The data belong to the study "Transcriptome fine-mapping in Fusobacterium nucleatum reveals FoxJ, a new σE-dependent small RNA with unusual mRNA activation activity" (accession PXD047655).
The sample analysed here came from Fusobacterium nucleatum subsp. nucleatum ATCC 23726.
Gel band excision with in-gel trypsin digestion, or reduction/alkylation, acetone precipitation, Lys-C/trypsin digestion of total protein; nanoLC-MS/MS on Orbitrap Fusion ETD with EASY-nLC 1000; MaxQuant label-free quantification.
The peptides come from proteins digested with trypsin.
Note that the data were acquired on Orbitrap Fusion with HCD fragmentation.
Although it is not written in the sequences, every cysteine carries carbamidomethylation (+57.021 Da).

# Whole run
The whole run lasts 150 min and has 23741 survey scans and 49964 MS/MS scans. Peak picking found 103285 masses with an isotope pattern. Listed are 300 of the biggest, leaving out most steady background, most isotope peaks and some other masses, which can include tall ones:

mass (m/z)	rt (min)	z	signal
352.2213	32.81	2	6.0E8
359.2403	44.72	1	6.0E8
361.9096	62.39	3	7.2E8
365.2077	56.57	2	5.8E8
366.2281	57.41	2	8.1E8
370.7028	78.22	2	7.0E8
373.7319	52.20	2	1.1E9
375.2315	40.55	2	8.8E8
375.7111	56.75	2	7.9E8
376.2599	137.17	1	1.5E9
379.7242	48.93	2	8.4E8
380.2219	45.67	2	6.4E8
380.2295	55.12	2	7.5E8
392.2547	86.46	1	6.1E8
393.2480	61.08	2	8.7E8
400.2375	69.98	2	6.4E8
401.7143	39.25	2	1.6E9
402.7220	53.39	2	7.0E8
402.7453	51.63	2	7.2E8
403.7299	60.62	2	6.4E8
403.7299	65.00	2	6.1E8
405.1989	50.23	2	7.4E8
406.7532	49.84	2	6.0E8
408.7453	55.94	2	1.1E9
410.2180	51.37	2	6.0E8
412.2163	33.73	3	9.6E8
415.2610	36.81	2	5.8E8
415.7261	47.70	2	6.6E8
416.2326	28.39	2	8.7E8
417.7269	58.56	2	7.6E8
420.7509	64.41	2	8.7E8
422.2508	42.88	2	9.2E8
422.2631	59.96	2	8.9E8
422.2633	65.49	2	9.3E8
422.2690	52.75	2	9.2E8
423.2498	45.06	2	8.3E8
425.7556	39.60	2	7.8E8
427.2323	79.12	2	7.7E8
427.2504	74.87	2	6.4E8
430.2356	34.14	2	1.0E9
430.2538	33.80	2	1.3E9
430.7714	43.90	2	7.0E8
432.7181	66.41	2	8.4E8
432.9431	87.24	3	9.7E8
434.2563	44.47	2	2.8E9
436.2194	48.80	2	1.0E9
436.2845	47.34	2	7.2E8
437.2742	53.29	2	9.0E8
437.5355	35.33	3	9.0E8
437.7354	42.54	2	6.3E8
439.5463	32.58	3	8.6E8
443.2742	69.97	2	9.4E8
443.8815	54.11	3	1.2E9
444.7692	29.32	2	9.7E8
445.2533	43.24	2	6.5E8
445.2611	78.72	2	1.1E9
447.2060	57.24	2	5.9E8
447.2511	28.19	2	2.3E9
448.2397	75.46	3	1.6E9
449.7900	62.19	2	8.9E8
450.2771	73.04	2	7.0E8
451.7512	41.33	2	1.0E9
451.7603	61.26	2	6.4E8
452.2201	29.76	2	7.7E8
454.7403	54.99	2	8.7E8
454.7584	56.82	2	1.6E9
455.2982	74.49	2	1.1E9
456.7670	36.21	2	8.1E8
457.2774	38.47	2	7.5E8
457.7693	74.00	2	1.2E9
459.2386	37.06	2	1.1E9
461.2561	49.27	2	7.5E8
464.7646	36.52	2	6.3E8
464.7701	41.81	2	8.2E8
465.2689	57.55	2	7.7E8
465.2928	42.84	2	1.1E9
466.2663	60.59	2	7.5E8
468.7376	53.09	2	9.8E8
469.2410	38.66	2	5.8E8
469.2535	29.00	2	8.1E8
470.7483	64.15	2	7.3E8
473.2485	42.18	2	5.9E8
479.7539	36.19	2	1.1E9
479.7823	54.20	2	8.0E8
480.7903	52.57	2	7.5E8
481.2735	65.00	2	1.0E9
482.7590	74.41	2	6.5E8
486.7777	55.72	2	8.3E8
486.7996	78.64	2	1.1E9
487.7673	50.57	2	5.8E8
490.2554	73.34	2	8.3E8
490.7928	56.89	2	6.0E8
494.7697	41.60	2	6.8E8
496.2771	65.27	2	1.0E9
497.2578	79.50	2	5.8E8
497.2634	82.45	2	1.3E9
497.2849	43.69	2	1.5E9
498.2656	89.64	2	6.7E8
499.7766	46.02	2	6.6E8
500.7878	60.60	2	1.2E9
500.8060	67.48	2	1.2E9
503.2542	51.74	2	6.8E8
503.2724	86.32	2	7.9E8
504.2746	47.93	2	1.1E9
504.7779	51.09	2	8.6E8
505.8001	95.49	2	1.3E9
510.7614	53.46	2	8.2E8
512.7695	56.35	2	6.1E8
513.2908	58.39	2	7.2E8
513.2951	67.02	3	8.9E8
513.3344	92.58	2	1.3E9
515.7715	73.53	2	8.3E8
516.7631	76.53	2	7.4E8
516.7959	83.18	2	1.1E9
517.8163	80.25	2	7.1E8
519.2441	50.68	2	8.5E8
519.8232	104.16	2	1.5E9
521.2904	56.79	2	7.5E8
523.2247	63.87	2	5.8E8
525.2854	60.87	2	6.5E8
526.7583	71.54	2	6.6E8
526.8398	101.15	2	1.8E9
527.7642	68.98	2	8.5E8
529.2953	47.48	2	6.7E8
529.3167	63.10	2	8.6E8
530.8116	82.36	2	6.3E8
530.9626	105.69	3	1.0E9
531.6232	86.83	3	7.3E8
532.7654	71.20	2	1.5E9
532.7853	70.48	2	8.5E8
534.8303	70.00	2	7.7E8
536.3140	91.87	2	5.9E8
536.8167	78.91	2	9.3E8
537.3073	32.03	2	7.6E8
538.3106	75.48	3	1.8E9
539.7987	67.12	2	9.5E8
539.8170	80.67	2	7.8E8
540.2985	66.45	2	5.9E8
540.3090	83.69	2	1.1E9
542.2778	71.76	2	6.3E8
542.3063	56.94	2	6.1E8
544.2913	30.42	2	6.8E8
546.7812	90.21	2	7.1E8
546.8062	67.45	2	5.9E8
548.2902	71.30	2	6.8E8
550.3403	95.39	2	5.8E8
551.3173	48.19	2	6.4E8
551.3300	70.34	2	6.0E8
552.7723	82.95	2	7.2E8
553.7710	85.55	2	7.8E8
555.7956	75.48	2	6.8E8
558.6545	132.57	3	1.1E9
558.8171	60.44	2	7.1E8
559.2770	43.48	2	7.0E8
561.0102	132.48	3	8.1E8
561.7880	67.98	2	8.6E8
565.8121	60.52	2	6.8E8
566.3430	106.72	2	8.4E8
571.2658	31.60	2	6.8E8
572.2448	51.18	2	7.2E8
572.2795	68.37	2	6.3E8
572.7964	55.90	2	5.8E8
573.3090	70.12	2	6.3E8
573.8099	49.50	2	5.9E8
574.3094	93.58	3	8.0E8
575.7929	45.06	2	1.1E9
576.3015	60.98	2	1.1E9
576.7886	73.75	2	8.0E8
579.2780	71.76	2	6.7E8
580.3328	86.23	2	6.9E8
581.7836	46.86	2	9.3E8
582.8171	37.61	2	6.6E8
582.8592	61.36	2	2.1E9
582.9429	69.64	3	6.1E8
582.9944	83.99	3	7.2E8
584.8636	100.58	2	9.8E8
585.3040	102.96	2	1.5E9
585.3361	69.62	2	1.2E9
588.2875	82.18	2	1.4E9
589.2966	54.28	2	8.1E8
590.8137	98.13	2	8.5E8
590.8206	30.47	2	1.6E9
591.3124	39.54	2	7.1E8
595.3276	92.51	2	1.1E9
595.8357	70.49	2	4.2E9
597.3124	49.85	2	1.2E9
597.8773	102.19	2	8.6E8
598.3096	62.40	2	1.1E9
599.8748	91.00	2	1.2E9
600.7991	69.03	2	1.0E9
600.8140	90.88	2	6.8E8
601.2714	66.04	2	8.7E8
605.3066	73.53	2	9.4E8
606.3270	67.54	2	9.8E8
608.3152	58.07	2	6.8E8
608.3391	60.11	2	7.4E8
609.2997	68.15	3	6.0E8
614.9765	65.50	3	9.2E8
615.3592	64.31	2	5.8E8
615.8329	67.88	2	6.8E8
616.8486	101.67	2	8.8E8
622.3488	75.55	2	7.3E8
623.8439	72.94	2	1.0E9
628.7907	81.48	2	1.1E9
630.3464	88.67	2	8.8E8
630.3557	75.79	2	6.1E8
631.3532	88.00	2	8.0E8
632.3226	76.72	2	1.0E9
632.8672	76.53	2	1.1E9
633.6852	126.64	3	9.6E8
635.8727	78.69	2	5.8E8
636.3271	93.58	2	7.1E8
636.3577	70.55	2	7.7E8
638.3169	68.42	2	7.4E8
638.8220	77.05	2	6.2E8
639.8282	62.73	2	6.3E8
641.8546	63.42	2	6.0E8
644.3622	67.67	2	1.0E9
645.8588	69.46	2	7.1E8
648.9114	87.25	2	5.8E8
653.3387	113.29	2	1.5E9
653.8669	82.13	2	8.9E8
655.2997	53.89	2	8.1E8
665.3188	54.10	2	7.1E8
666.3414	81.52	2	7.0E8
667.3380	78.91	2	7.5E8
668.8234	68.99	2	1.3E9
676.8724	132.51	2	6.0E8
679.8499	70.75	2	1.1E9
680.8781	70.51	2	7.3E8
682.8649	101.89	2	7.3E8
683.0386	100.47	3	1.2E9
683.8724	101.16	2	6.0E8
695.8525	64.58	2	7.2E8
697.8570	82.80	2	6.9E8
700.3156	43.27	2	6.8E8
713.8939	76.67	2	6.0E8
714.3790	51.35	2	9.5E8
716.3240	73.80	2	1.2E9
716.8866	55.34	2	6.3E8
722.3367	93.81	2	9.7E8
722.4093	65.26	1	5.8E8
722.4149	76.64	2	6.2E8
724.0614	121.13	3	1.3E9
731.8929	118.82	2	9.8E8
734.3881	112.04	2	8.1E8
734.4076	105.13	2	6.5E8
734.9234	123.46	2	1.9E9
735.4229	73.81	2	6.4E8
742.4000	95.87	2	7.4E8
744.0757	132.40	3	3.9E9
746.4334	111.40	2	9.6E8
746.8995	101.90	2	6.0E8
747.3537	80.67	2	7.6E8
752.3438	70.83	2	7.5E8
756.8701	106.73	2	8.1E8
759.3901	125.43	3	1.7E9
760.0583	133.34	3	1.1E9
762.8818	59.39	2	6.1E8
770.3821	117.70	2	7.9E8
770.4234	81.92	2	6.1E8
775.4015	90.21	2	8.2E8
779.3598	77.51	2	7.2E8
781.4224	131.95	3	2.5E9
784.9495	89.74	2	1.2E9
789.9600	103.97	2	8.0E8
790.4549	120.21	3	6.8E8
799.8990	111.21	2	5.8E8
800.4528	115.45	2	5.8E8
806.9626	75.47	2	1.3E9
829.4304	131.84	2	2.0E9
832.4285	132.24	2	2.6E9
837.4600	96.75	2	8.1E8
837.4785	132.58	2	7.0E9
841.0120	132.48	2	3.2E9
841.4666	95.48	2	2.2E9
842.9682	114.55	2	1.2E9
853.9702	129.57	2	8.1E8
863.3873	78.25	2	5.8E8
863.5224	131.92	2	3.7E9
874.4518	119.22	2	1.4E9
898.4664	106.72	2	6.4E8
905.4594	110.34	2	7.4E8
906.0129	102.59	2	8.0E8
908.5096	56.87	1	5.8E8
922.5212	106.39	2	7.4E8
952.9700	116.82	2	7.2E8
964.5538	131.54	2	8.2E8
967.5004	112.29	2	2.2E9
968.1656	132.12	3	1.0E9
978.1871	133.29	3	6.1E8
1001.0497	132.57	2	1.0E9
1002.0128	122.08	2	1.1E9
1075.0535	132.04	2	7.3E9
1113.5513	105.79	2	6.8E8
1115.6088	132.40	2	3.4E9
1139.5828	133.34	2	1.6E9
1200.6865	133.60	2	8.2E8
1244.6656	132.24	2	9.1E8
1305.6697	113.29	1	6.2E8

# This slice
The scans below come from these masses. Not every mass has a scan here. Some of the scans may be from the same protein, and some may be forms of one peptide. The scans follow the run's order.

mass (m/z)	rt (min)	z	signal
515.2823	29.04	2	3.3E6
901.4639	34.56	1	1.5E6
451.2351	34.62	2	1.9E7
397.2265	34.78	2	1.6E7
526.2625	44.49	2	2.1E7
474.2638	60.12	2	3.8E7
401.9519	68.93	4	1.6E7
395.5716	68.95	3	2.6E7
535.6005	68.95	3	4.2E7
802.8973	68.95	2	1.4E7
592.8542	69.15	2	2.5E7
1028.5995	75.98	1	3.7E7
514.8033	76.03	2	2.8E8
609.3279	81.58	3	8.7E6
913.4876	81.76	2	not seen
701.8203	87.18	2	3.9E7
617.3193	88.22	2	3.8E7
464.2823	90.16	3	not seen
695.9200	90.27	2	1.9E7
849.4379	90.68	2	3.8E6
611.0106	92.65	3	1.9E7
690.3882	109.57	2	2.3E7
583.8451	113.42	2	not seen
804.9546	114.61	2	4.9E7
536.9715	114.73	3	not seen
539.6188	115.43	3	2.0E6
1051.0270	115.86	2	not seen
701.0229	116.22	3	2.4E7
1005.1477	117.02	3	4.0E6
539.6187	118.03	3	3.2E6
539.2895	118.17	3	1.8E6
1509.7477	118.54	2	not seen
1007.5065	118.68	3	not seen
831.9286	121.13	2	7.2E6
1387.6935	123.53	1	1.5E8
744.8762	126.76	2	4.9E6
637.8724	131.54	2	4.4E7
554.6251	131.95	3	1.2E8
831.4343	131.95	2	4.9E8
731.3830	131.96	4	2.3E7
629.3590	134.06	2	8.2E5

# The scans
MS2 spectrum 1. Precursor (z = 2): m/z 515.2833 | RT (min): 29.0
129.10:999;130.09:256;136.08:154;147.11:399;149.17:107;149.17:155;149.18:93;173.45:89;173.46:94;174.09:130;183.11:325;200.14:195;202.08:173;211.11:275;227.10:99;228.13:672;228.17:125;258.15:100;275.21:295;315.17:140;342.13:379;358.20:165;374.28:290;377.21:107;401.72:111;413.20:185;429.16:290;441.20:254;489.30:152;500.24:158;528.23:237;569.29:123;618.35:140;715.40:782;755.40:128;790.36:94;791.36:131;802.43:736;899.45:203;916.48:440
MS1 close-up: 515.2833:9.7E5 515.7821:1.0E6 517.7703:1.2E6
Leading candidate: INSPEDVKK (confidence 99%)
Fragment matches: 147.11 y1; 275.21 y2; 374.28 y3; 489.30 y4; 618.35 y5; 715.40 y6; 358.20 y6^2; 802.43 y7; 401.72 y7^2; 916.48 y8; 228.13 b2; 315.17 b3; 129.10 y1-H2O; 130.09 y1-NH3; 899.45 y8-NH3; 211.11 b2-NH3; 200.14 a2; 174.09 int(NS-CO); 202.08 int(NS); 227.10 int(PE); 228.17 int(VK); 342.13 int(PED); 429.16 int(SPED); 441.20 int(PEDV); 569.29 int(PEDVK)

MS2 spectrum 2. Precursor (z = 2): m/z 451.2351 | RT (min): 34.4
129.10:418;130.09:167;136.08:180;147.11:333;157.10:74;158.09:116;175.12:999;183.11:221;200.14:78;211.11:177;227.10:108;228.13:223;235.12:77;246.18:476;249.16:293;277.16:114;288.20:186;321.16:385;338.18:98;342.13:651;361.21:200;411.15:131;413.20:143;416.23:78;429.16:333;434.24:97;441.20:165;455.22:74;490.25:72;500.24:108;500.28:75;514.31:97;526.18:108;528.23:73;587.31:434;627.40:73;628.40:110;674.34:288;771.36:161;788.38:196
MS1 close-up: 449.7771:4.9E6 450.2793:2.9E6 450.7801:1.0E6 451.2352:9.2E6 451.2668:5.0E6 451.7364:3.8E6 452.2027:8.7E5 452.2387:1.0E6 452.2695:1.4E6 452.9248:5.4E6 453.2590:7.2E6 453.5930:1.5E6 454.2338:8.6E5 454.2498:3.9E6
Compared with scan 1, this peptide measures about 128.10 Da lighter. The peaks in common include scan 1's b2 and y1. Shifted by that mass: scan 1's y3 to 246.18 (y2 here), y4 to 361.21 (y3 here), y5 to 490.25 (y4 here), y6 to 587.31 (y5 here), y7 to 674.34 (y6 here).
Leading candidate: INSPEDVK (confidence 99%)
Fragment matches: 147.11 y1; 246.18 y2; 361.21 y3; 490.25 y4; 587.31 y5; 674.34 y6; 788.38 y7; 228.13 b2; 129.10 y1-H2O; 130.09 y1-NH3; 771.36 y7-NH3; 211.11 b2-NH3; 200.14 a2; 342.13 int(PED); 429.16 int(SPED); 441.20 int(PEDV)

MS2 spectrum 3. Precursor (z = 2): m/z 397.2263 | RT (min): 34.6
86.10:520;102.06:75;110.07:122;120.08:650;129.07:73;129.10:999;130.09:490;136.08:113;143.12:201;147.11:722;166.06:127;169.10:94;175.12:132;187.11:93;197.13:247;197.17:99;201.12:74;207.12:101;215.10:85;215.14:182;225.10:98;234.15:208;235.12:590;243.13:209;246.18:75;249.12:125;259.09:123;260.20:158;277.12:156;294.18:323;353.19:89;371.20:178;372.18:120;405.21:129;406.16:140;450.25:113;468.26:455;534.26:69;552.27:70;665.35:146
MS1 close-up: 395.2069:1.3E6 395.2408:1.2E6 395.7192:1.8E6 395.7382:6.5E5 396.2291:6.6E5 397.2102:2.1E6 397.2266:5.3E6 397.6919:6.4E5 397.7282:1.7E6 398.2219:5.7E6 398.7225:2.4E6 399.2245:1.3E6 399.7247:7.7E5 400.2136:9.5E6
Leading candidate: LSGIEFK (confidence 50%); or SLGFEIK (confidence 10%)
Fragment matches for the first candidate: 147.11 y1; 294.18 y2; 201.12 b2; 129.10 y1-H2O; 130.09 y1-NH3; 405.21 y3-H2O; 86.10 immonium L/I; 102.06 immonium E; 120.08 immonium F

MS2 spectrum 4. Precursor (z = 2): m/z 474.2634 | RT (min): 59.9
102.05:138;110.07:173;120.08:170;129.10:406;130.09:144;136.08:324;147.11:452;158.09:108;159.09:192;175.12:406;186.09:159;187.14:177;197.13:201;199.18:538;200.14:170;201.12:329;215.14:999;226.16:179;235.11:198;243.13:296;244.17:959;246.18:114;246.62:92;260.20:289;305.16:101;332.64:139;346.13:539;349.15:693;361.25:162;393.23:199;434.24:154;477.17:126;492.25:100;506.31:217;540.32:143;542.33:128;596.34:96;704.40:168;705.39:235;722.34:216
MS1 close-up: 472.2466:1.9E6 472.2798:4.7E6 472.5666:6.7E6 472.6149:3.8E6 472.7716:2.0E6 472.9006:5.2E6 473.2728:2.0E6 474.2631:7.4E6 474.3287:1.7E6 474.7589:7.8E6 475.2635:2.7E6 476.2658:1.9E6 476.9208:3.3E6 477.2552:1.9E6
Leading candidate: LEYANIPK (confidence 99%)
Fragment matches: 147.11 y1; 244.17 y2; 542.33 y5; 705.39 y6; 243.13 b2; 129.10 y1-H2O; 130.09 y1-NH3; 226.16 y2-H2O; 215.14 a2; 349.15 int(YAN); 102.05 immonium E; 136.08 immonium Y

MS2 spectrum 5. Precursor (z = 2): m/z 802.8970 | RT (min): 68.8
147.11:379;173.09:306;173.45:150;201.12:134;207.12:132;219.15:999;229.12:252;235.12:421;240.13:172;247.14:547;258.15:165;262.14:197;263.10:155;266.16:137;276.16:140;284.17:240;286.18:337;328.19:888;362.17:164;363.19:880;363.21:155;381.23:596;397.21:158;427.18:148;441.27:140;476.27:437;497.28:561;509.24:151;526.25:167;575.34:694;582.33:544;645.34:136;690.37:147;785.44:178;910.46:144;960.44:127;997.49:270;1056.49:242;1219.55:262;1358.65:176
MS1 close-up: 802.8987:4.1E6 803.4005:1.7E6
Leading candidate: FVFDVSHQTYPHK (confidence 99%)
Fragment matches: 147.11 y1; 284.17 y2; 381.23 y3; 645.34 y5; 910.46 y7; 997.49 y8; 1358.65 y11; 247.14 b2; 509.24 b4; 266.16 y2-H2O; 363.21 y3-H2O; 219.15 a2; 362.17 int(VFD)

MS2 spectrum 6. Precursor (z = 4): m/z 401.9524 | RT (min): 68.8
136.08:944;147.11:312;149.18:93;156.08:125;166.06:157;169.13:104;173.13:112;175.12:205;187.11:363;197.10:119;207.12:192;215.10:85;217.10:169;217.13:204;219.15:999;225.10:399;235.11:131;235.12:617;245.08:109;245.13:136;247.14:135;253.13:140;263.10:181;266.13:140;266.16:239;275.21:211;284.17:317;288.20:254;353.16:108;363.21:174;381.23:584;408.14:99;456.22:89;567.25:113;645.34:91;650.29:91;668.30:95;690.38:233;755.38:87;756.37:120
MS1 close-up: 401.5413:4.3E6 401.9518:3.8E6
The same neutral mass as scan 5, in a different charge state and at about the same time. The peaks in common include that scan's b2, y1, y2, y3 and y5.
Leading candidate: FVFDVSHQTYPHK (confidence 90%)
Fragment matches: 147.11 y1; 284.17 y2; 381.23 y3; 645.34 y5; 247.14 b2; 266.16 y2-H2O; 363.21 y3-H2O; 755.38 y6-H2O; 756.37 y6-NH3; 219.15 a2; 353.16 int(SHQ); 136.08 immonium Y

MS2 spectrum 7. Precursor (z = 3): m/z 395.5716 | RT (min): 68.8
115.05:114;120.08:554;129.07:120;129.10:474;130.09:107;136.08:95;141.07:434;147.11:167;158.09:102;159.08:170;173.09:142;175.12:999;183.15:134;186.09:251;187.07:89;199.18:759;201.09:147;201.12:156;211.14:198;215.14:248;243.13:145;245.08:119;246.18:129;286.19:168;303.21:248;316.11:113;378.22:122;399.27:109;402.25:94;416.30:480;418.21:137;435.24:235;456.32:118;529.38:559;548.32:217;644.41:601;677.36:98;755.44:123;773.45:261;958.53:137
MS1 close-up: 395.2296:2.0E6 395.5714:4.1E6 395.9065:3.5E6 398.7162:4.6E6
Leading candidate: LIGGAEDILKR (confidence 99%)
Fragment matches: 175.12 y1; 303.21 y2; 416.30 y3; 529.38 y4; 644.41 y5; 773.45 y6; 958.53 y9; 158.09 y1-NH3; 286.19 y2-NH3; 399.27 y3-NH3; 755.44 y6-H2O; 378.22 y6-H2O^2; 199.18 a2; 115.05 int(GG); 129.07 int(GA); 173.09 int(AE-CO); 186.09 int(GGA); 201.09 int(AE); 245.08 int(ED); 316.11 int(AED)

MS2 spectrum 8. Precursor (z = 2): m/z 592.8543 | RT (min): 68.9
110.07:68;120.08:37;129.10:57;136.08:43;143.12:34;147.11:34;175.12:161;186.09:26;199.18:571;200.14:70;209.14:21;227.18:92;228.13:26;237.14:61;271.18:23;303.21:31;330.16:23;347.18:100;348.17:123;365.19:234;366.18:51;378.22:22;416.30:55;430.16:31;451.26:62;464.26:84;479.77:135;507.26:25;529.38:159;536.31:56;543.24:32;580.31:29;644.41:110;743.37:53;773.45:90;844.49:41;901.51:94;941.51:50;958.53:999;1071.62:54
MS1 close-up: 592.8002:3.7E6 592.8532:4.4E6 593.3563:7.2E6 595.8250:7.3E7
The same neutral mass as scan 7, in a different charge state and at about the same time. The peaks in common include scan 7's y1, y2, y3, y4, y5, y6 and y9.
Leading candidate: LIGGAEDILKR (confidence 99%)
Fragment matches: 175.12 y1; 303.21 y2; 416.30 y3; 529.38 y4; 644.41 y5; 773.45 y6; 844.49 y7; 901.51 y8; 451.26 y8^2; 958.53 y9; 479.77 y9^2; 1071.62 y10; 536.31 y10^2; 227.18 b2; 941.51 y9-NH3; 199.18 a2; 186.09 int(GGA); 228.13 int(IGG)

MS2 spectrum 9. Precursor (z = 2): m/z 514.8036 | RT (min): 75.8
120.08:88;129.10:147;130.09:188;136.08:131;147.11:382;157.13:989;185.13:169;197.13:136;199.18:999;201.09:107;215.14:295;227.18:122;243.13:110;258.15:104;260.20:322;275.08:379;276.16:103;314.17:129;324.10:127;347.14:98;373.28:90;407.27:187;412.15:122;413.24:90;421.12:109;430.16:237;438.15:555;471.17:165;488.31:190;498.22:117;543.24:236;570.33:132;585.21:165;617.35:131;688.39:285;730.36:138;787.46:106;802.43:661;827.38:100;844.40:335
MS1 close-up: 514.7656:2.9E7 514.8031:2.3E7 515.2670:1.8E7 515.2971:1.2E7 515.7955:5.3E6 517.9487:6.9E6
Against scan 7, this peptide measures about 156.10 Da lighter. Shifted by that mass: scan 7's y2 to 147.11 (y1 here), y3 to 260.20 (y2 here), y4 to 373.28 (y3 here), y5 to 488.31 (y4 here), y6 to 617.35 (y5 here).
Leading candidate: LIGGAEDILK (confidence 99%)
Fragment matches: 147.11 y1; 260.20 y2; 373.28 y3; 488.31 y4; 617.35 y5; 688.39 y6; 802.43 y8; 227.18 b2; 129.10 y1-H2O; 130.09 y1-NH3; 199.18 a2
Probable co-eluting peptide: ALNCYFIK, 2+, precursor 514.77. Ions: 185.13 b2; 407.27 y3; 570.33 y4; 730.36 y5; 844.40 y6

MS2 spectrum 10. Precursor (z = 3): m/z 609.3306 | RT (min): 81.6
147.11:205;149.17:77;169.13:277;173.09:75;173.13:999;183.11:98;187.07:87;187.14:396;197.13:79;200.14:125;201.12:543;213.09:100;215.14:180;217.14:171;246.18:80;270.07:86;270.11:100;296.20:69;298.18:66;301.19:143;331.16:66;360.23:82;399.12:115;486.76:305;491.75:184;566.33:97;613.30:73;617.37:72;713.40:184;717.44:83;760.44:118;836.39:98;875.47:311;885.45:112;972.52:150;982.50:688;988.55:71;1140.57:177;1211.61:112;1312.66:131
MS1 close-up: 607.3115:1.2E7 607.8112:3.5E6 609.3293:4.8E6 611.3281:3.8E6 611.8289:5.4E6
Leading candidate: TVVTITAGTPGDFGFSKK (confidence 99%)
Fragment matches: 147.11 y1; 566.33 y5; 713.40 y6; 885.45 y8; 982.50 y9; 491.75 y9^2; 1140.57 y11; 1211.61 y12; 1312.66 y13; 201.12 b2; 183.11 b2-H2O; 173.13 a2; 173.09 int(TA); 187.14 int(TI-CO); 197.13 int(TI-H2O); 215.14 int(TI); 270.11 int(PGD); 331.16 int(TAGT)

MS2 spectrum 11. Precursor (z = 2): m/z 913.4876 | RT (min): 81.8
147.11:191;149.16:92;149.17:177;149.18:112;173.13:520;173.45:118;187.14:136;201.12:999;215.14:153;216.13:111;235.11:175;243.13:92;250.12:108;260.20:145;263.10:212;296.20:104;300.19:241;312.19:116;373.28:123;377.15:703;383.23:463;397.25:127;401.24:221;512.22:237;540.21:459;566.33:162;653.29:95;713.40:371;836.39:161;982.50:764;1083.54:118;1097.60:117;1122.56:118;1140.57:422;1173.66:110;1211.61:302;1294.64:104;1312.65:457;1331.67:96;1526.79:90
Same neutral mass as scan 10, in a different charge state and at about the same time. Shared peaks include that scan's b2, y1, y5, y6, y9, y11, y12 and y13.
Leading candidate: TVVTITAGTPGDFGFSKK (confidence 99%)
Fragment matches: 147.11 y1; 566.33 y5; 713.40 y6; 982.50 y9; 1083.54 y10; 1140.57 y11; 1211.61 y12; 1312.65 y13; 1526.79 y15; 201.12 b2; 300.19 b3; 401.24 b4; 1122.56 y11-H2O; 1294.64 y13-H2O; 383.23 b4-H2O; 173.13 a2; 187.14 int(TI-CO); 215.14 int(TI); 216.13 int(SK); 235.11 int(FS); 263.10 int(DF); 377.15 int(GDFG)

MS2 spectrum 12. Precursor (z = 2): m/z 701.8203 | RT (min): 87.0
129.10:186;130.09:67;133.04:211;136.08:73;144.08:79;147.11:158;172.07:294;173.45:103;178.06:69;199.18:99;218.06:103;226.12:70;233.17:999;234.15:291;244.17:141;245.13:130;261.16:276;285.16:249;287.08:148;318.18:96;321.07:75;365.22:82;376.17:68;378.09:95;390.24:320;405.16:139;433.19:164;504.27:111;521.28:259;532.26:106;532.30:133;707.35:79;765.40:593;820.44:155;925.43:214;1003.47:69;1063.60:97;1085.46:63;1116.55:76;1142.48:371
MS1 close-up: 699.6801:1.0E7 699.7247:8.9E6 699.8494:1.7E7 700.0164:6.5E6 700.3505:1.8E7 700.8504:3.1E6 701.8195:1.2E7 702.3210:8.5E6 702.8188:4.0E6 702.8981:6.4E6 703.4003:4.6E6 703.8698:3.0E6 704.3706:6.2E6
Leading candidate: FLGCCPFMGVSK (confidence 99%)
Fragment matches: 147.11 y1; 234.15 y2; 390.24 y4; 521.28 y5; 765.40 y7; 925.43 y8; 1085.46 y9; 1142.48 y10; 261.16 b2; 318.18 b3; 129.10 y1-H2O; 130.09 y1-NH3; 233.17 a2; 218.06 int(GC); 245.13 int(PF); 321.07 int(CC); 376.17 int(PFM); 378.09 int(GCC); 405.16 int(CPF); 433.19 int(PFMG); 532.26 int(PFMGV); 133.04 immonium C(cam)

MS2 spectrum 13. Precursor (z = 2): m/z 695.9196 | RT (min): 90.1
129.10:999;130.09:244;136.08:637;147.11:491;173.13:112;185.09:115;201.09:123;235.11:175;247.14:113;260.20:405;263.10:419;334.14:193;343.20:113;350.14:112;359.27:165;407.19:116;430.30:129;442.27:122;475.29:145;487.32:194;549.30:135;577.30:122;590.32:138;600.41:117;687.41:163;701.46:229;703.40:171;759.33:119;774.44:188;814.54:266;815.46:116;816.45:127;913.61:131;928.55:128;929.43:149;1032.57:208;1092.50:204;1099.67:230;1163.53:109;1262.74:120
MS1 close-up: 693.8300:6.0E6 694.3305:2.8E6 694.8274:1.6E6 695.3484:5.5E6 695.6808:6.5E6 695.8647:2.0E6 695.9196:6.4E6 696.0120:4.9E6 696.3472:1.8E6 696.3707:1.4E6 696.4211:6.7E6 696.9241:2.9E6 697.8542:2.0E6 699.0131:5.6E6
Leading candidate: KYDAVITLGAVIK (confidence 99%)
Fragment matches: 147.11 y1; 260.20 y2; 359.27 y3; 430.30 y4; 487.32 y5; 600.41 y6; 701.46 y7; 814.54 y8; 913.61 y9; 1099.67 y11; 1262.74 y12; 407.19 b3; 577.30 b5; 1032.57 b10; 129.10 y1-H2O; 130.09 y1-NH3; 549.30 a5; 687.41 p-NH3^2; 343.20 int(TLGA); 350.14 int(YDA); 136.08 immonium Y

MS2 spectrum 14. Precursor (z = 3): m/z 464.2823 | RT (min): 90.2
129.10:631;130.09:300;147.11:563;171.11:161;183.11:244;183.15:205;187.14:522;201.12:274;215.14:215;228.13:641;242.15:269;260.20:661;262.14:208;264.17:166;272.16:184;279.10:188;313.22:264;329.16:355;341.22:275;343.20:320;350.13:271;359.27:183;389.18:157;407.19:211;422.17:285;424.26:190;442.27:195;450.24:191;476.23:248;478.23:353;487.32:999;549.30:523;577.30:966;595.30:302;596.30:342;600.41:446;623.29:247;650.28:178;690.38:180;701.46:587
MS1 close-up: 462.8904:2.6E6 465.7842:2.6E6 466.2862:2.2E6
Same neutral mass as scan 13, at another charge and at about the same time. Shared peaks include that scan's b3, b5, y1, y2, y3, y5, y6 and y7.
Leading candidate: KYDAVITLGAVIK (confidence 99%)
Fragment matches: 147.11 y1; 260.20 y2; 359.27 y3; 487.32 y5; 600.41 y6; 701.46 y7; 407.19 b3; 478.23 b4; 577.30 b5; 690.38 b6; 129.10 y1-H2O; 130.09 y1-NH3; 389.18 b3-H2O; 264.17 a2; 450.24 a4; 549.30 a5; 171.11 int(AV); 187.14 int(IT-CO); 215.14 int(IT); 228.13 int(GAV); 242.15 int(LGA); 272.16 int(TLG); 279.10 int(YD); 341.22 int(LGAV); 343.20 int(TLGA); 350.13 int(YDA)

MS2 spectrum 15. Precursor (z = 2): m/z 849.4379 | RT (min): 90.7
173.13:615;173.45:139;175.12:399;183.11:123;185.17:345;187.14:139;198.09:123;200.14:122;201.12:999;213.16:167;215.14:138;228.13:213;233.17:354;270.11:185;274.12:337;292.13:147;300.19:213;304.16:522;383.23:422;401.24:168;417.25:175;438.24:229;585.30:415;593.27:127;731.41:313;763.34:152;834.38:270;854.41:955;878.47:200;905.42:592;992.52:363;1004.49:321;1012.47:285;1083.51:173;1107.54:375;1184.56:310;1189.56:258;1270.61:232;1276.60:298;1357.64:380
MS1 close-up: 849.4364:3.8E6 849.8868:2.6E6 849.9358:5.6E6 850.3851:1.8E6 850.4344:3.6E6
Compared with scan 11, this peptide measures about 128.10 Da lighter. Recurring here: that scan's b2, b3 and b4. Moved by the same mass: scan 11's y5 to 438.24 (y4 here), y6 to 585.30 (y5 here), y9 to 854.41 (y8 here), y11 to 1012.47 (y10 here), y12 to 1083.51 (y11 here).
Leading candidate: TVVTITAGTPGDFGFSK (confidence 99%)
Fragment matches: 438.24 y4; 585.30 y5; 854.41 y8; 1012.47 y10; 1083.51 y11; 1184.56 y12; 201.12 b2; 300.19 b3; 401.24 b4; 183.11 b2-H2O; 383.23 b4-H2O; 173.13 a2; 270.11 int(PGD); 274.12 int(GFS-H2O); 292.13 int(GFS)
Probable co-eluting peptide: LVQSYDNFSNIIER, 2+, precursor 849.43. Ions: 175.12 y1; 213.16 b2; 304.16 y2; 417.25 y3; 731.41 y6; 878.47 y7; 992.52 y8; 1107.54 y9; 1270.61 y10; 1357.64 y11

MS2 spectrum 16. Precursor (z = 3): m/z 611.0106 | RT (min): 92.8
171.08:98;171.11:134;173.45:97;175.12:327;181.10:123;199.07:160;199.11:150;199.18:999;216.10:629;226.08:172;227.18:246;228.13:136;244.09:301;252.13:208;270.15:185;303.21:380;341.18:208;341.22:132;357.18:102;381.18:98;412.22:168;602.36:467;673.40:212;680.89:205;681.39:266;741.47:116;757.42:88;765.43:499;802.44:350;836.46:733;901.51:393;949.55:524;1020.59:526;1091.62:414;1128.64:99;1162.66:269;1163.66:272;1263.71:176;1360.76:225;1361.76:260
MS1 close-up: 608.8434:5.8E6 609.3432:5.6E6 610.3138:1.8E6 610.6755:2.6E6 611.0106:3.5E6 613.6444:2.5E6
Leading candidate: LNIEEM[+15.9949]KVLAQEIRK picked at isotope +1 (confidence 50%)
Fragment matches: 303.21 y2; 673.40 y5; 1360.76 y11; 680.89 y11^2; 228.13 b2; 341.22 b3; 681.39 y11^2+i; 1361.76 y11+i

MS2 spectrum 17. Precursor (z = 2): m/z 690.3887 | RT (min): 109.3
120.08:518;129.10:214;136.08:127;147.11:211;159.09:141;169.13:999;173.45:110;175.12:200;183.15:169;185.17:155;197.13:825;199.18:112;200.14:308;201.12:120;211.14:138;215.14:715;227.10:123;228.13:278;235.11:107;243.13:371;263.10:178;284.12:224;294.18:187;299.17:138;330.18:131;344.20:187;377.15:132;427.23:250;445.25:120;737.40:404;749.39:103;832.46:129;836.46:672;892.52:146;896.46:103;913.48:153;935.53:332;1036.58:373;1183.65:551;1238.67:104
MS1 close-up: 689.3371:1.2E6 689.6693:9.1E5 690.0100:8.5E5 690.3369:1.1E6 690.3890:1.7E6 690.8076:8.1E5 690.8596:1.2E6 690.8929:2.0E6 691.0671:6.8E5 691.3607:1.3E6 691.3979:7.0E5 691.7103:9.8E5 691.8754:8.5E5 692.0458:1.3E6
Leading candidate: PVFTVVSSFIQR (confidence 99%)
Fragment matches: 175.12 y1; 737.40 y6; 836.46 y7; 935.53 y8; 1036.58 y9; 1183.65 y10; 197.13 b2; 344.20 b3; 445.25 b4; 427.23 b4-H2O; 169.13 a2; 201.12 int(TV); 235.11 int(SF); 120.08 immonium F

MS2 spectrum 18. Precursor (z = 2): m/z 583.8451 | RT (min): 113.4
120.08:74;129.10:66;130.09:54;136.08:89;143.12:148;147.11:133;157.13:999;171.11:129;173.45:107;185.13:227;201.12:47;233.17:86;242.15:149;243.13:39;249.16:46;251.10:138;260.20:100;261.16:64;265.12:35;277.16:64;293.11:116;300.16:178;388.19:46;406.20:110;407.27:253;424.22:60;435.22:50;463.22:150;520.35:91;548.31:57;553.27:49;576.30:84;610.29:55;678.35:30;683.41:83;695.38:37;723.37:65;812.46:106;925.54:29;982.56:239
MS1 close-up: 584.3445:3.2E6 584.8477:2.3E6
Leading candidate: AIGLEYIFIK (confidence 99%)
Fragment matches: 147.11 y1; 260.20 y2; 407.27 y3; 520.35 y4; 683.41 y5; 812.46 y6; 925.54 y7; 982.56 y8; 185.13 b2; 242.15 b3; 129.10 y1-H2O; 130.09 y1-NH3; 157.13 a2; 143.12 int(IG-CO); 171.11 int(IG); 233.17 int(IF-CO); 243.13 int(LE); 249.16 int(YI-CO); 261.16 int(IF); 265.12 int(EY-CO); 277.16 int(YI); 293.11 int(EY); 300.16 int(GLE); 388.19 int(LEY-H2O); 406.20 int(LEY); 424.22 int(YIF); 463.22 int(GLEY); 553.27 int(EYIF); 120.08 immonium F; 136.08 immonium Y

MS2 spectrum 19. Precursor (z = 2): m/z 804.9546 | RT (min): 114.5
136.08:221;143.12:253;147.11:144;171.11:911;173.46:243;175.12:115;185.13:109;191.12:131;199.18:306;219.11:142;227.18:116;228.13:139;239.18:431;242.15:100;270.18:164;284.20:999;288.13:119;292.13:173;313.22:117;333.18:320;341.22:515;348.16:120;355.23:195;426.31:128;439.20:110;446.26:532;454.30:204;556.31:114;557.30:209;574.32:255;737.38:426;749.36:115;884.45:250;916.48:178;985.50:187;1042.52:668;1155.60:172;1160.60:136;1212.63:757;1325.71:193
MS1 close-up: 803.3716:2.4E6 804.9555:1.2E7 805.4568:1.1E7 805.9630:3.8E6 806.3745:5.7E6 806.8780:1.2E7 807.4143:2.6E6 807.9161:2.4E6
Leading candidate: VAIIGLGTFYQLGEK (confidence 99%)
Fragment matches: 147.11 y1; 333.18 y3; 446.26 y4; 574.32 y5; 737.38 y6; 884.45 y7; 985.50 y8; 1042.52 y9; 1155.60 y10; 1212.63 y11; 1325.71 y12; 171.11 b2; 284.20 b3; 454.30 b5; 556.31 y5-H2O; 557.30 y5-NH3; 143.12 a2; 426.31 a5; 185.13 int(AI); 199.18 int(II-CO); 227.18 int(II); 228.13 int(GLG); 242.15 int(QL); 292.13 int(YQ); 341.22 int(IGLG); 355.23 int(AIIG); 439.20 int(FYQ); 136.08 immonium Y

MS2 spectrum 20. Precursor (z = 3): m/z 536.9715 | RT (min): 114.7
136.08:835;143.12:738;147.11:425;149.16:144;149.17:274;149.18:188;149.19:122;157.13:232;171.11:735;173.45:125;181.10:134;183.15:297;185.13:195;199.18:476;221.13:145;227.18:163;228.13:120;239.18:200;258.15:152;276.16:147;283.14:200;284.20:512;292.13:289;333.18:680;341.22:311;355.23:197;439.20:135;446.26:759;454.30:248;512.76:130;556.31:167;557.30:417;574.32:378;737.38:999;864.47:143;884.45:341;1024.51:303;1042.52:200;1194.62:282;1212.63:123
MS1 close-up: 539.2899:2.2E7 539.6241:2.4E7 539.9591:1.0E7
The same neutral mass as scan 19, at another charge and at about the same time. Shared peaks include that scan's y1, y3, y4, y5, y6, y7, y9 and y11.
Leading candidate: VAIIGLGTFYQLGEK (confidence 99%)
Fragment matches: 147.11 y1; 276.16 y2; 333.18 y3; 446.26 y4; 574.32 y5; 737.38 y6; 884.45 y7; 1042.52 y9; 1212.63 y11; 171.11 b2; 284.20 b3; 454.30 b5; 258.15 y2-H2O; 556.31 y5-H2O; 557.30 y5-NH3; 1024.51 y9-H2O; 512.76 y9-H2O^2; 1194.62 y11-H2O; 143.12 a2; 157.13 int(AI-CO); 185.13 int(AI); 199.18 int(II-CO); 227.18 int(II); 228.13 int(GLG); 292.13 int(YQ); 341.22 int(IGLG); 355.23 int(AIIG); 439.20 int(FYQ); 136.08 immonium Y

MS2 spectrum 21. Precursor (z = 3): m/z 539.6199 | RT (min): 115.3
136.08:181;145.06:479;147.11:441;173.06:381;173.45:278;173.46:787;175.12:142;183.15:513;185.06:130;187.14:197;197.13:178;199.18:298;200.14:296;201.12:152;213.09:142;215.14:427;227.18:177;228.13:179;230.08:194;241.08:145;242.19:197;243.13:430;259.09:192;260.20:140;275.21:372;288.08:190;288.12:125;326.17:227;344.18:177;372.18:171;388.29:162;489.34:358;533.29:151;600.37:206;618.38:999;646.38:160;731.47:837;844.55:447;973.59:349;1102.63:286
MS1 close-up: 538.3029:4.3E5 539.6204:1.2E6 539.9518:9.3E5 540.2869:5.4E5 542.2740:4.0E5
Leading candidate: DGN[+0.9840]NLEELIETLKK (confidence 85%); or DGNN[+0.9840]LEELIETLKK (confidence 10%)
Fragment matches for the first candidate: 147.11 y1; 275.21 y2; 388.29 y3; 489.34 y4; 618.38 y5; 731.47 y6; 844.55 y7; 973.59 y8; 1102.63 y9; 173.06 b2; 288.08 b3; 600.37 y5-H2O; 145.06 a2; 187.14 int(TL-CO); 197.13 int(TL-H2O); 199.18 int(LI-CO); 200.14 int(NL-CO); 215.14 int(TL); 227.18 int(LI); 228.13 int(NL); 230.08 int(N[+0.9840]N); 241.08 int(EE-H2O); 242.19 int(LK); 243.13 int(LE); 259.09 int(EE); 326.17 int(IET-H2O); 344.18 int(IET); 372.18 int(LEE)

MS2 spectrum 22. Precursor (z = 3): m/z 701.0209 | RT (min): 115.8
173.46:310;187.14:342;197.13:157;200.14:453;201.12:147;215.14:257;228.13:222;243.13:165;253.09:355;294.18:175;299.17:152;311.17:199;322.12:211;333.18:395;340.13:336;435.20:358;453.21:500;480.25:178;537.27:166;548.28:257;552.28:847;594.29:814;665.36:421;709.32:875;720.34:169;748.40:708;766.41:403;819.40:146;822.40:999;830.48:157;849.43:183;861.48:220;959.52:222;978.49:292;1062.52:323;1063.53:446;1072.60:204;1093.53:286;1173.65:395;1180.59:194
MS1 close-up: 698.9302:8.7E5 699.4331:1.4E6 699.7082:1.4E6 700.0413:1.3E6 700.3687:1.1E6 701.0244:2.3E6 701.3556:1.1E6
Leading candidate: DHSLVITLEDGVLDGGFGEK (confidence 50%); or DHSIVITLEDGVLDGGFGEK (confidence 50%)
Fragment matches for the first candidate: 333.18 y3; 480.25 y4; 537.27 y5; 594.29 y6; 709.32 y7; 822.40 y8; 978.49 y10; 1093.53 y11; 253.09 b2; 340.13 b3; 453.21 b4; 552.28 b5; 665.36 b6; 766.41 b7; 1180.59 b11; 322.12 b3-H2O; 435.20 b4-H2O; 748.40 b7-H2O; 861.48 b8-H2O; 187.14 int(IT-CO); 197.13 int(IT-H2O); 201.12 int(SL); 215.14 int(IT); 243.13 int(LE)

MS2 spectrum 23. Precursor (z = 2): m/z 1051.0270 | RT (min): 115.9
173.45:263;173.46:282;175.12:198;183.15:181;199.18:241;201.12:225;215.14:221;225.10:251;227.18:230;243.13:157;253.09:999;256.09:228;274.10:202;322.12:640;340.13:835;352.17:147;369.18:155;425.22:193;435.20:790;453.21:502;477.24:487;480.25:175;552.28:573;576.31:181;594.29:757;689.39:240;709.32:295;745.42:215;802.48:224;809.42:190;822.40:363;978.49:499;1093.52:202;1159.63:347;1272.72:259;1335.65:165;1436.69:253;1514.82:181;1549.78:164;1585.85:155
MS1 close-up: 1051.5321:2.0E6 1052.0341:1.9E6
Leading candidate: DHSLVITLEDGVLDGGFGEK (confidence 50%); or DHSIVITLEDGVLDGGFGEK (confidence 50%)
Fragment matches for the first candidate: 480.25 y4; 594.29 y6; 709.32 y7; 822.40 y8; 978.49 y10; 1093.52 y11; 1335.65 y13; 1436.69 y14; 1549.78 y15; 253.09 b2; 340.13 b3; 453.21 b4; 552.28 b5; 322.12 b3-H2O; 435.20 b4-H2O; 225.10 a2; 425.22 a4; 201.12 int(SL); 215.14 int(IT); 243.13 int(LE)
Probable co-eluting peptide: DASLEANQIDEILLVGGSTR, 2+, precursor 1051.04. Ions: 175.12 y1; 274.10 b3; 477.24 y5; 576.31 y6; 689.39 y7; 802.48 y8; 1159.63 y11; 1272.72 y12; 1514.82 y14; 1585.85 y15

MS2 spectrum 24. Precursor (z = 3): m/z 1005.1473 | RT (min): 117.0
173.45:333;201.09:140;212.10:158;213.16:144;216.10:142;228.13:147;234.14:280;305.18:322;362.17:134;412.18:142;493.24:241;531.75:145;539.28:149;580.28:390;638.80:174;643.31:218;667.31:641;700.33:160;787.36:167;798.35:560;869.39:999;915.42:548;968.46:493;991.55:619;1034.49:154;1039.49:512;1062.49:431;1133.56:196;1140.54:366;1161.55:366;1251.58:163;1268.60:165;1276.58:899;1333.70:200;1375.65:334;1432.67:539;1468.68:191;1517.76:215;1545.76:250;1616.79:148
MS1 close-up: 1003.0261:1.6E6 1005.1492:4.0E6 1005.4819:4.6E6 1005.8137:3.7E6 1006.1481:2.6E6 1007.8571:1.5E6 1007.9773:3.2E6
Leading candidate: ERDELGSQFVDVGIAEQTAVAMSSGMASK (confidence 99%)
Fragment matches: 234.14 y2; 305.18 y3; 493.24 y5; 580.28 y6; 667.31 y7; 798.35 y8; 869.39 y9; 968.46 y10; 1039.49 y11; 1140.54 y12; 1268.60 y13; 1468.68 y15; 643.31 b5; 700.33 b6; 787.36 b7; 915.42 b8; 1062.49 b9; 531.75 b9^2; 1161.55 b10; 1276.58 b11; 638.80 b11^2; 1375.65 b12; 1432.67 b13; 1545.76 b14; 1616.79 b15; 1251.58 y13-NH3; 1034.49 a9; 1133.56 a10; 1517.76 a14; 201.09 int(AE); 216.10 int(SQ); 362.17 int(FVD)

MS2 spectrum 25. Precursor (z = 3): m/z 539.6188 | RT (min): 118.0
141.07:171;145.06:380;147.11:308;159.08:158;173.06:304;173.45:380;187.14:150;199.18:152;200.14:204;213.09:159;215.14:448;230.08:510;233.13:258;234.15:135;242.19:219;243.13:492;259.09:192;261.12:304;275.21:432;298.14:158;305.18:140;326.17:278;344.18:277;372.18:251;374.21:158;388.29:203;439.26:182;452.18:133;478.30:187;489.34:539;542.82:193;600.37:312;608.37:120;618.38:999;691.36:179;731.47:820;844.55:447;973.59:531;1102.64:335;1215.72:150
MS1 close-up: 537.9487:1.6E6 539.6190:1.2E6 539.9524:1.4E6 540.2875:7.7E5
Leading candidate: DGNN[+0.9840]LEELIETLKK (confidence 50%); or DGN[+0.9840]NLEELIETLKK (confidence 45%)
Fragment matches for the first candidate: 147.11 y1; 275.21 y2; 388.29 y3; 489.34 y4; 618.38 y5; 731.47 y6; 844.55 y7; 973.59 y8; 1102.64 y9; 1215.72 y10; 608.37 y10^2; 173.06 b2; 600.37 y5-H2O; 478.30 y8-H2O^2; 542.82 y9-H2O^2; 145.06 a2; 187.14 int(TL-CO); 215.14 int(TL); 230.08 int(NN[+0.9840]); 242.19 int(LK); 243.13 int(LE); 259.09 int(EE); 326.17 int(IET-H2O); 344.18 int(IET); 372.18 int(LEE)

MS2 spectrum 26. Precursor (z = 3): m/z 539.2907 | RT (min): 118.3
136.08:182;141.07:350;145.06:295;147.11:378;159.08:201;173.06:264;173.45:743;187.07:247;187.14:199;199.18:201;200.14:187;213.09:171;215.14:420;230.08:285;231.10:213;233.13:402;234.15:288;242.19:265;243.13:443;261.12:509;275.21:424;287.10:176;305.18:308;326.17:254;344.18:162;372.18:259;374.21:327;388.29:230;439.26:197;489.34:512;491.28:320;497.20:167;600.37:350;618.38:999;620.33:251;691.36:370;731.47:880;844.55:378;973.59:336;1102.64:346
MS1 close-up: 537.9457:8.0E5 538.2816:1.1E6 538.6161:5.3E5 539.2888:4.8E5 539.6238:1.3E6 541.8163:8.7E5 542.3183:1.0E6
Against scan 21, this peptide measures about 0.99 Da lighter. The peaks in common include that scan's y2, y3, y4, y5, y6, y7, y8 and y9. Moved by the same mass: that scan's b3 to 287.10.
Leading candidate: DGNNLEELIETLKK (confidence 99%)
Fragment matches: 147.11 y1; 275.21 y2; 388.29 y3; 489.34 y4; 618.38 y5; 731.47 y6; 844.55 y7; 973.59 y8; 1102.64 y9; 173.06 b2; 287.10 b3; 600.37 y5-H2O; 497.20 b5-NH3; 145.06 a2; 187.14 int(TL-CO); 213.09 int(ET-H2O); 215.14 int(TL); 231.10 int(ET); 242.19 int(LK); 243.13 int(LE); 326.17 int(IET-H2O); 344.18 int(IET); 372.18 int(LEE)
Probable co-eluting peptide: ADPYLFTLAESVASK, 3+, precursor 537.95. Ions: 187.07 b2; 234.15 y2; 305.18 y3; 491.28 y5; 620.33 y6; 691.36 y7

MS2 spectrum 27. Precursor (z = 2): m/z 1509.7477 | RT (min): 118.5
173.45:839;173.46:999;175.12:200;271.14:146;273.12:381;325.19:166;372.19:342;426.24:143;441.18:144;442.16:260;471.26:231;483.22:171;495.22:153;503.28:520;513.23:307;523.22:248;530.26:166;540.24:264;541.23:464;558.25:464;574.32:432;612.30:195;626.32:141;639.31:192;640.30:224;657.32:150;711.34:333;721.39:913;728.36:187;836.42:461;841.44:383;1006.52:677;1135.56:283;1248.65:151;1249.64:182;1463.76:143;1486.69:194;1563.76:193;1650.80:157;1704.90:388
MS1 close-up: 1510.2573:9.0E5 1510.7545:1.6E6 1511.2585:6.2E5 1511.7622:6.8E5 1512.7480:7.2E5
Leading candidate: GETGNVVAIVGDGSLSGGEALEGLDFAGGELK (confidence 90%)
Fragment matches: 503.28 y5; 574.32 y6; 721.39 y7; 836.42 y8; 1006.52 y10; 1135.56 y11; 1248.65 y12; 558.25 b6; 657.32 b7; 728.36 b8; 841.44 b9; 441.18 b5-H2O; 442.16 b5-NH3; 540.24 b6-H2O; 541.23 b6-NH3; 639.31 b7-H2O; 640.30 b7-NH3; 711.34 b8-NH3; 530.26 a6; 271.14 int(GNV); 273.12 int(TGN); 372.19 int(TGNV)

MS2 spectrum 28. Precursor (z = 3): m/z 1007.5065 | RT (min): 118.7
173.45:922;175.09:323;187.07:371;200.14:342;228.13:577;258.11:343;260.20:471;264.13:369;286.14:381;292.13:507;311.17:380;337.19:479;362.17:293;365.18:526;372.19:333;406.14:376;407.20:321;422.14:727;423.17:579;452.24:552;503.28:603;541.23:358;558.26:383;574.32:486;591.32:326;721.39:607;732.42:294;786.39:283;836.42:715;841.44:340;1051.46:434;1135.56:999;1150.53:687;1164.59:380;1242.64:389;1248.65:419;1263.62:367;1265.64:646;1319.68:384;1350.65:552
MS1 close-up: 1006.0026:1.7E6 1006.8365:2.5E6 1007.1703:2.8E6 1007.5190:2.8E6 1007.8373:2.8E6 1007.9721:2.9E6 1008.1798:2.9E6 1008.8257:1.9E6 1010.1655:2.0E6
Leading candidate: GETGNVVAIVGDGSLSGGEALEGLDFAGGELK picked at isotope +2 (confidence 90%)
Fragment matches: 260.20 y2; 503.28 y5; 574.32 y6; 721.39 y7; 836.42 y8; 1135.56 y11; 1248.65 y12; 1319.68 y13; 187.07 b2; 558.26 b6; 841.44 b9; 541.23 b6-NH3; 258.11 int(GEA); 286.14 int(GLD); 372.19 int(TGNV)

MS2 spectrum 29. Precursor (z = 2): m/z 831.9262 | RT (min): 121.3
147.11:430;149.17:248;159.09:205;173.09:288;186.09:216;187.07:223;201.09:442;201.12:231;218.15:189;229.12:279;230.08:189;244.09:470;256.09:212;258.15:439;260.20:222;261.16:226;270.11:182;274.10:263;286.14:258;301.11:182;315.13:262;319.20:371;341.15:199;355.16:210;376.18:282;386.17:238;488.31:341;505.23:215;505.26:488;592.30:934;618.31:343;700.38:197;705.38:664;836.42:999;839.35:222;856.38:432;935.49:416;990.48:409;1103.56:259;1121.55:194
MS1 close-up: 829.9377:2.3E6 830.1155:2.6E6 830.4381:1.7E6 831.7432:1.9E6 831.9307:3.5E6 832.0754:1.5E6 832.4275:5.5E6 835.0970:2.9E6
Leading candidate: GADAAMTAIEMIN[+0.9840]LIK (confidence 65%)
Fragment matches: 147.11 y1; 260.20 y2; 488.31 y4; 244.09 b3; 315.13 b4; 386.17 b5

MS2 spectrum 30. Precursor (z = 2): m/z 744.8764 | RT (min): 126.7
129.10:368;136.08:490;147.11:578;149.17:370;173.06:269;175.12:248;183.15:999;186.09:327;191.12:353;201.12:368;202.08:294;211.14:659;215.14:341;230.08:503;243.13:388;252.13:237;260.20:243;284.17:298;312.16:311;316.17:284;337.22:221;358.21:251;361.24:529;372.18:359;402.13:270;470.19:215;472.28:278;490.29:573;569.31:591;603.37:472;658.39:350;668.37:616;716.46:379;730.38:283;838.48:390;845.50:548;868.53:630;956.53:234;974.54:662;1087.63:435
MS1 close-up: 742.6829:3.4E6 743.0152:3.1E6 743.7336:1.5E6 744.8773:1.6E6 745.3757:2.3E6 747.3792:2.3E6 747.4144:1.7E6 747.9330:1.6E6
Against scan 21, this peptide measures about 128.10 Da lighter. Recurring here: that scan's b2 and y1. Shifted by that mass: scan 21's y3 to 260.20 (y2 here), y4 to 361.24 (y3 here), y5 to 490.29 (y4 here), y6 to 603.37 (y5 here), y7 to 716.46 (y6 here).
Leading candidate: DGN[+0.9840]NLEELIETLK (confidence 55%); or DGNN[+0.9840]LEELIETLK (confidence 40%)
Fragment matches for the first candidate: 147.11 y1; 260.20 y2; 361.24 y3; 490.29 y4; 603.37 y5; 716.46 y6; 845.50 y7; 974.54 y8; 1087.63 y9; 173.06 b2; 402.13 b4; 129.10 y1-H2O; 472.28 y4-H2O; 956.53 y8-H2O; 372.18 int(LEE)

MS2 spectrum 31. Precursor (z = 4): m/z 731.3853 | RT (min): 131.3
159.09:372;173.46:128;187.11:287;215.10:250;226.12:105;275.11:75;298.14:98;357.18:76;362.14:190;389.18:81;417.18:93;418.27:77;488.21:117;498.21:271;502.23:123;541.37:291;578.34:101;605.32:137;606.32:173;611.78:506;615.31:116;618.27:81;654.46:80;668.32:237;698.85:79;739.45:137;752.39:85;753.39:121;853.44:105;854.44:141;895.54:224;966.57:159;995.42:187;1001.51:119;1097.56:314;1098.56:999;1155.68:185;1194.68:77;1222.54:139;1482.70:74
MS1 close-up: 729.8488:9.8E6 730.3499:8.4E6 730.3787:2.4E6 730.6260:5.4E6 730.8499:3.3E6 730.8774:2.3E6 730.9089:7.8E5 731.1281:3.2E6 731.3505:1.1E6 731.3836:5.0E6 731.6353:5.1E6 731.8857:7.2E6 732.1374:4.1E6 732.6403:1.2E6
Leading candidate: RHEVQDDDINLFWVPGAFEIPLIAK (confidence 90%)
Fragment matches: 541.37 y5; 654.46 y6; 1155.68 y11; 578.34 y11^2; 995.42 b8; 498.21 b8^2; 1222.54 b10; 611.78 b10^2; 668.32 b11^2; 1482.70 b12; 226.12 int(PGA); 357.18 int(EVQ); 502.23 int(PGAFE); 615.31 int(PGAFEI); 159.09 immonium W
Probable co-eluting peptide: DVM[+15.9949]PFTFPWFR, 2+, precursor 729.85. Ions: 215.10 b2; 362.14 b3; 605.32 y4; 752.39 y5; 853.44 y6; 1097.56 y8

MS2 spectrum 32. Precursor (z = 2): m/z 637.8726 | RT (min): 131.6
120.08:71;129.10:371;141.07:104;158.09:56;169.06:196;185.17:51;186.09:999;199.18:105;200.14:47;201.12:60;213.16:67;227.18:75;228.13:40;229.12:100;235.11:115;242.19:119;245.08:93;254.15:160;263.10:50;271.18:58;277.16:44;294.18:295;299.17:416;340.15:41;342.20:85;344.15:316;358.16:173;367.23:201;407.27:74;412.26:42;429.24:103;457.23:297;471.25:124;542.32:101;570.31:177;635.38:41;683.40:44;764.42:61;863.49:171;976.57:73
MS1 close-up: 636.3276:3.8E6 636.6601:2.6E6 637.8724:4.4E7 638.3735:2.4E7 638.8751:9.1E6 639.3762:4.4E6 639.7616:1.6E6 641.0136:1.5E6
Leading candidate: ANLIVEDLLKF (confidence 99%)
Fragment matches: 294.18 y2; 407.27 y3; 635.38 y5; 764.42 y6; 863.49 y7; 976.57 y8; 186.09 b2; 299.17 b3; 412.26 b4; 277.16 y2-NH3; 169.06 b2-NH3; 158.09 a2; 271.18 a3; 185.17 int(IV-CO); 199.18 int(LI-CO); 200.14 int(NL-CO); 201.12 int(VE-CO); 213.16 int(IV); 227.18 int(LI); 228.13 int(NL); 229.12 int(VE); 242.19 int(LK); 245.08 int(ED); 340.15 int(EDL-H2O); 342.20 int(IVE); 344.15 int(VED); 358.16 int(EDL); 457.23 int(IVED); 471.25 int(EDLL); 120.08 immonium F

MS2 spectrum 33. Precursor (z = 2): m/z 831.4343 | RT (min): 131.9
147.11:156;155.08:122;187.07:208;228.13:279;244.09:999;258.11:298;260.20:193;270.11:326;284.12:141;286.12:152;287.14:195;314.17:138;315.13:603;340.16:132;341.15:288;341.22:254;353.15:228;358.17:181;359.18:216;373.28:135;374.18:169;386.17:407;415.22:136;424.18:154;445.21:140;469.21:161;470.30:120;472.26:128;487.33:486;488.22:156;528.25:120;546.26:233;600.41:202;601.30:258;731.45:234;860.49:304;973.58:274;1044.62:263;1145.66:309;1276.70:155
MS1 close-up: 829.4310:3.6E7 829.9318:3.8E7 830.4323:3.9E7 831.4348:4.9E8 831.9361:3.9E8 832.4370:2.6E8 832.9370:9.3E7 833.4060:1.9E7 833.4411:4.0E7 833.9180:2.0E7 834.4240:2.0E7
Leading candidate: GADAAMTAIEMINLIK (confidence 99%)
Fragment matches: 147.11 y1; 260.20 y2; 373.28 y3; 487.33 y4; 600.41 y5; 731.45 y6; 860.49 y7; 973.58 y8; 1044.62 y9; 1145.66 y10; 1276.70 y11; 244.09 b3; 315.13 b4; 386.17 b5; 470.30 y4-NH3; 287.14 a4; 358.17 a5; 187.07 int(AD); 228.13 int(IN); 258.11 int(ADA); 314.17 int(AIE); 341.22 int(INL); 359.18 int(MIN); 374.18 int(IEM); 415.22 int(TAIE); 445.21 int(AIEM); 472.26 int(MINL); 488.22 int(EMIN)

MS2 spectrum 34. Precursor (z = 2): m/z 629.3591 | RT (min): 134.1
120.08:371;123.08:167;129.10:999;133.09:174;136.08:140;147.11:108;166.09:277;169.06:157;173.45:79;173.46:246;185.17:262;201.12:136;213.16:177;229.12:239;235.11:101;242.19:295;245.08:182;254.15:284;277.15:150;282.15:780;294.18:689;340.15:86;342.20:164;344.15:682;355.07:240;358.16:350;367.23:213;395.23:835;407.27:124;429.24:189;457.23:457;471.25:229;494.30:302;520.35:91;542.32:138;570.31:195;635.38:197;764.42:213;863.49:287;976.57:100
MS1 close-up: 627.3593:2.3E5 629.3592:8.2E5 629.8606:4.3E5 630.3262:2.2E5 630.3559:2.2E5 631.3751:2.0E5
Relative to scan 32, this peptide measures about 17.03 Da lighter. The peaks in common include scan 32's y2, y3, y5, y6, y7 and y8. Shifted by that mass: that scan's b2 to 169.06, b3 to 282.15, b4 to 395.23.
Leading candidate: AN[-17.0265]LIVEDLLKF (confidence 75%)
Fragment matches: 166.09 y1; 294.18 y2; 407.27 y3; 520.35 y4; 635.38 y5; 764.42 y6; 863.49 y7; 976.57 y8; 169.06 b2; 282.15 b3; 395.23 b4; 494.30 b5; 277.15 y2-NH3; 254.15 a3; 367.23 a4; 185.17 int(IV-CO); 201.12 int(VE-CO); 213.16 int(IV); 229.12 int(VE); 242.19 int(LK); 245.08 int(ED); 340.15 int(EDL-H2O); 342.20 int(IVE); 344.15 int(VED); 358.16 int(EDL); 457.23 int(IVED); 471.25 int(EDLL); 120.08 immonium F

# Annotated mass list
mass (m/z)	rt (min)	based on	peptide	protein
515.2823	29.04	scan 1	INSPEDVKK	dxs
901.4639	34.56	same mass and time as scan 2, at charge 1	INSPEDVK	dxs
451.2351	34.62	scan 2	INSPEDVK	dxs
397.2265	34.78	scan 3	LSGIEFK (uncertain)	Uncharacterized protein (D5RCR2), if the peptide is right
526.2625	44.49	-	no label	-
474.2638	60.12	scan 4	LEYANIPK	rnfA
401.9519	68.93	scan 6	FVFDVSHQTYPHK	dxs
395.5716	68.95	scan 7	LIGGAEDILKR	ribH
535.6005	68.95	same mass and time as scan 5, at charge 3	FVFDVSHQTYPHK	dxs
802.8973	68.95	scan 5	FVFDVSHQTYPHK	dxs
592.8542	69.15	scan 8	LIGGAEDILKR	ribH
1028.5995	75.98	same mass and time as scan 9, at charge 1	LIGGAEDILK	ribH
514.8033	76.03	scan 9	LIGGAEDILK	ribH
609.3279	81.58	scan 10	TVVTITAGTPGDFGFSKK	dxs
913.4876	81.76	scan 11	TVVTITAGTPGDFGFSKK	dxs
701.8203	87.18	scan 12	FLGCCPFMGVSK	rnfA
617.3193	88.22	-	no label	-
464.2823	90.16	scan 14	KYDAVITLGAVIK	ribH
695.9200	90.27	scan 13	KYDAVITLGAVIK	ribH
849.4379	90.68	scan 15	TVVTITAGTPGDFGFSK	dxs
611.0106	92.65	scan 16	LNIEEM[+15.9949]KVLAQEIRK picked at isotope +1 (uncertain)	a variant or close relative of dxs, if the peptide is right
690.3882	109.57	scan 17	PVFTVVSSFIQR	dxs
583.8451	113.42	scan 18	AIGLEYIFIK	dxs
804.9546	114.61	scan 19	VAIIGLGTFYQLGEK	dxs
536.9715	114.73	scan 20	VAIIGLGTFYQLGEK	dxs
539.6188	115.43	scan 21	DGN[+0.9840]NLEELIETLKK (site uncertain)	dxs
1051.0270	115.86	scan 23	DHSLVITLEDGVLDGGFGEK (I or L uncertain)	dxs
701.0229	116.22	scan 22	DHSLVITLEDGVLDGGFGEK (I or L uncertain)	dxs
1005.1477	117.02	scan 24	ERDELGSQFVDVGIAEQTAVAMSSGMASK	dxs
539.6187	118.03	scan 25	DGNN[+0.9840]LEELIETLKK (site uncertain)	dxs
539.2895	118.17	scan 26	DGNNLEELIETLKK	dxs
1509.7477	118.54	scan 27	GETGNVVAIVGDGSLSGGEALEGLDFAGGELK	dxs
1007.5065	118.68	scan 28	GETGNVVAIVGDGSLSGGEALEGLDFAGGELK picked at isotope +2	dxs
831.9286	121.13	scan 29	GADAAMTAIEMIN[+0.9840]LIK (uncertain)	ribH, if the peptide is right
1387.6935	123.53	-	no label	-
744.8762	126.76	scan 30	DGN[+0.9840]NLEELIETLK (site uncertain)	dxs
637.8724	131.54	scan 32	ANLIVEDLLKF	dxs
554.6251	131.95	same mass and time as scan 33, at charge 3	GADAAMTAIEMINLIK	ribH
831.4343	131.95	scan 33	GADAAMTAIEMINLIK	ribH
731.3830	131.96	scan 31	RHEVQDDDINLFWVPGAFEIPLIAK	ribH
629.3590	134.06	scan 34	AN[-17.0265]LIVEDLLKF (uncertain)	dxs, if the peptide is right

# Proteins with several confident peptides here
- Scans 1, 2, 5, 6, 10, 11, 15, 17, 18, 19, 20, 21, 22, 23, 24, 25, 26, 27, 28, 30 and 32: 14 peptides of 1-deoxy-D-xylulose-5-phosphate synthase (dxs, D5RBB8). These scans cover residues 6-14, 66-78, 133-164, 206-229, 297-343, 347-358, 467-481, 516-535 and 573-583 of its 583 residues. Scans 16 and 34 may belong here too.
- Scans 4 and 12: 2 peptides of Ion-translocating oxidoreductase complex subunit A (rnfA, D5RF76). These scans cover residues 24-35 and 160-167 of its 194 residues.
- Scans 7, 8, 9, 13, 14, 31 and 33: 5 peptides of 6,7-dimethyl-8-ribityllumazine synthase (ribH, Q8RIR4). These scans cover residues 30-64, 71-83 and 136-151 of its 153 residues. Scan 29 may belong here too.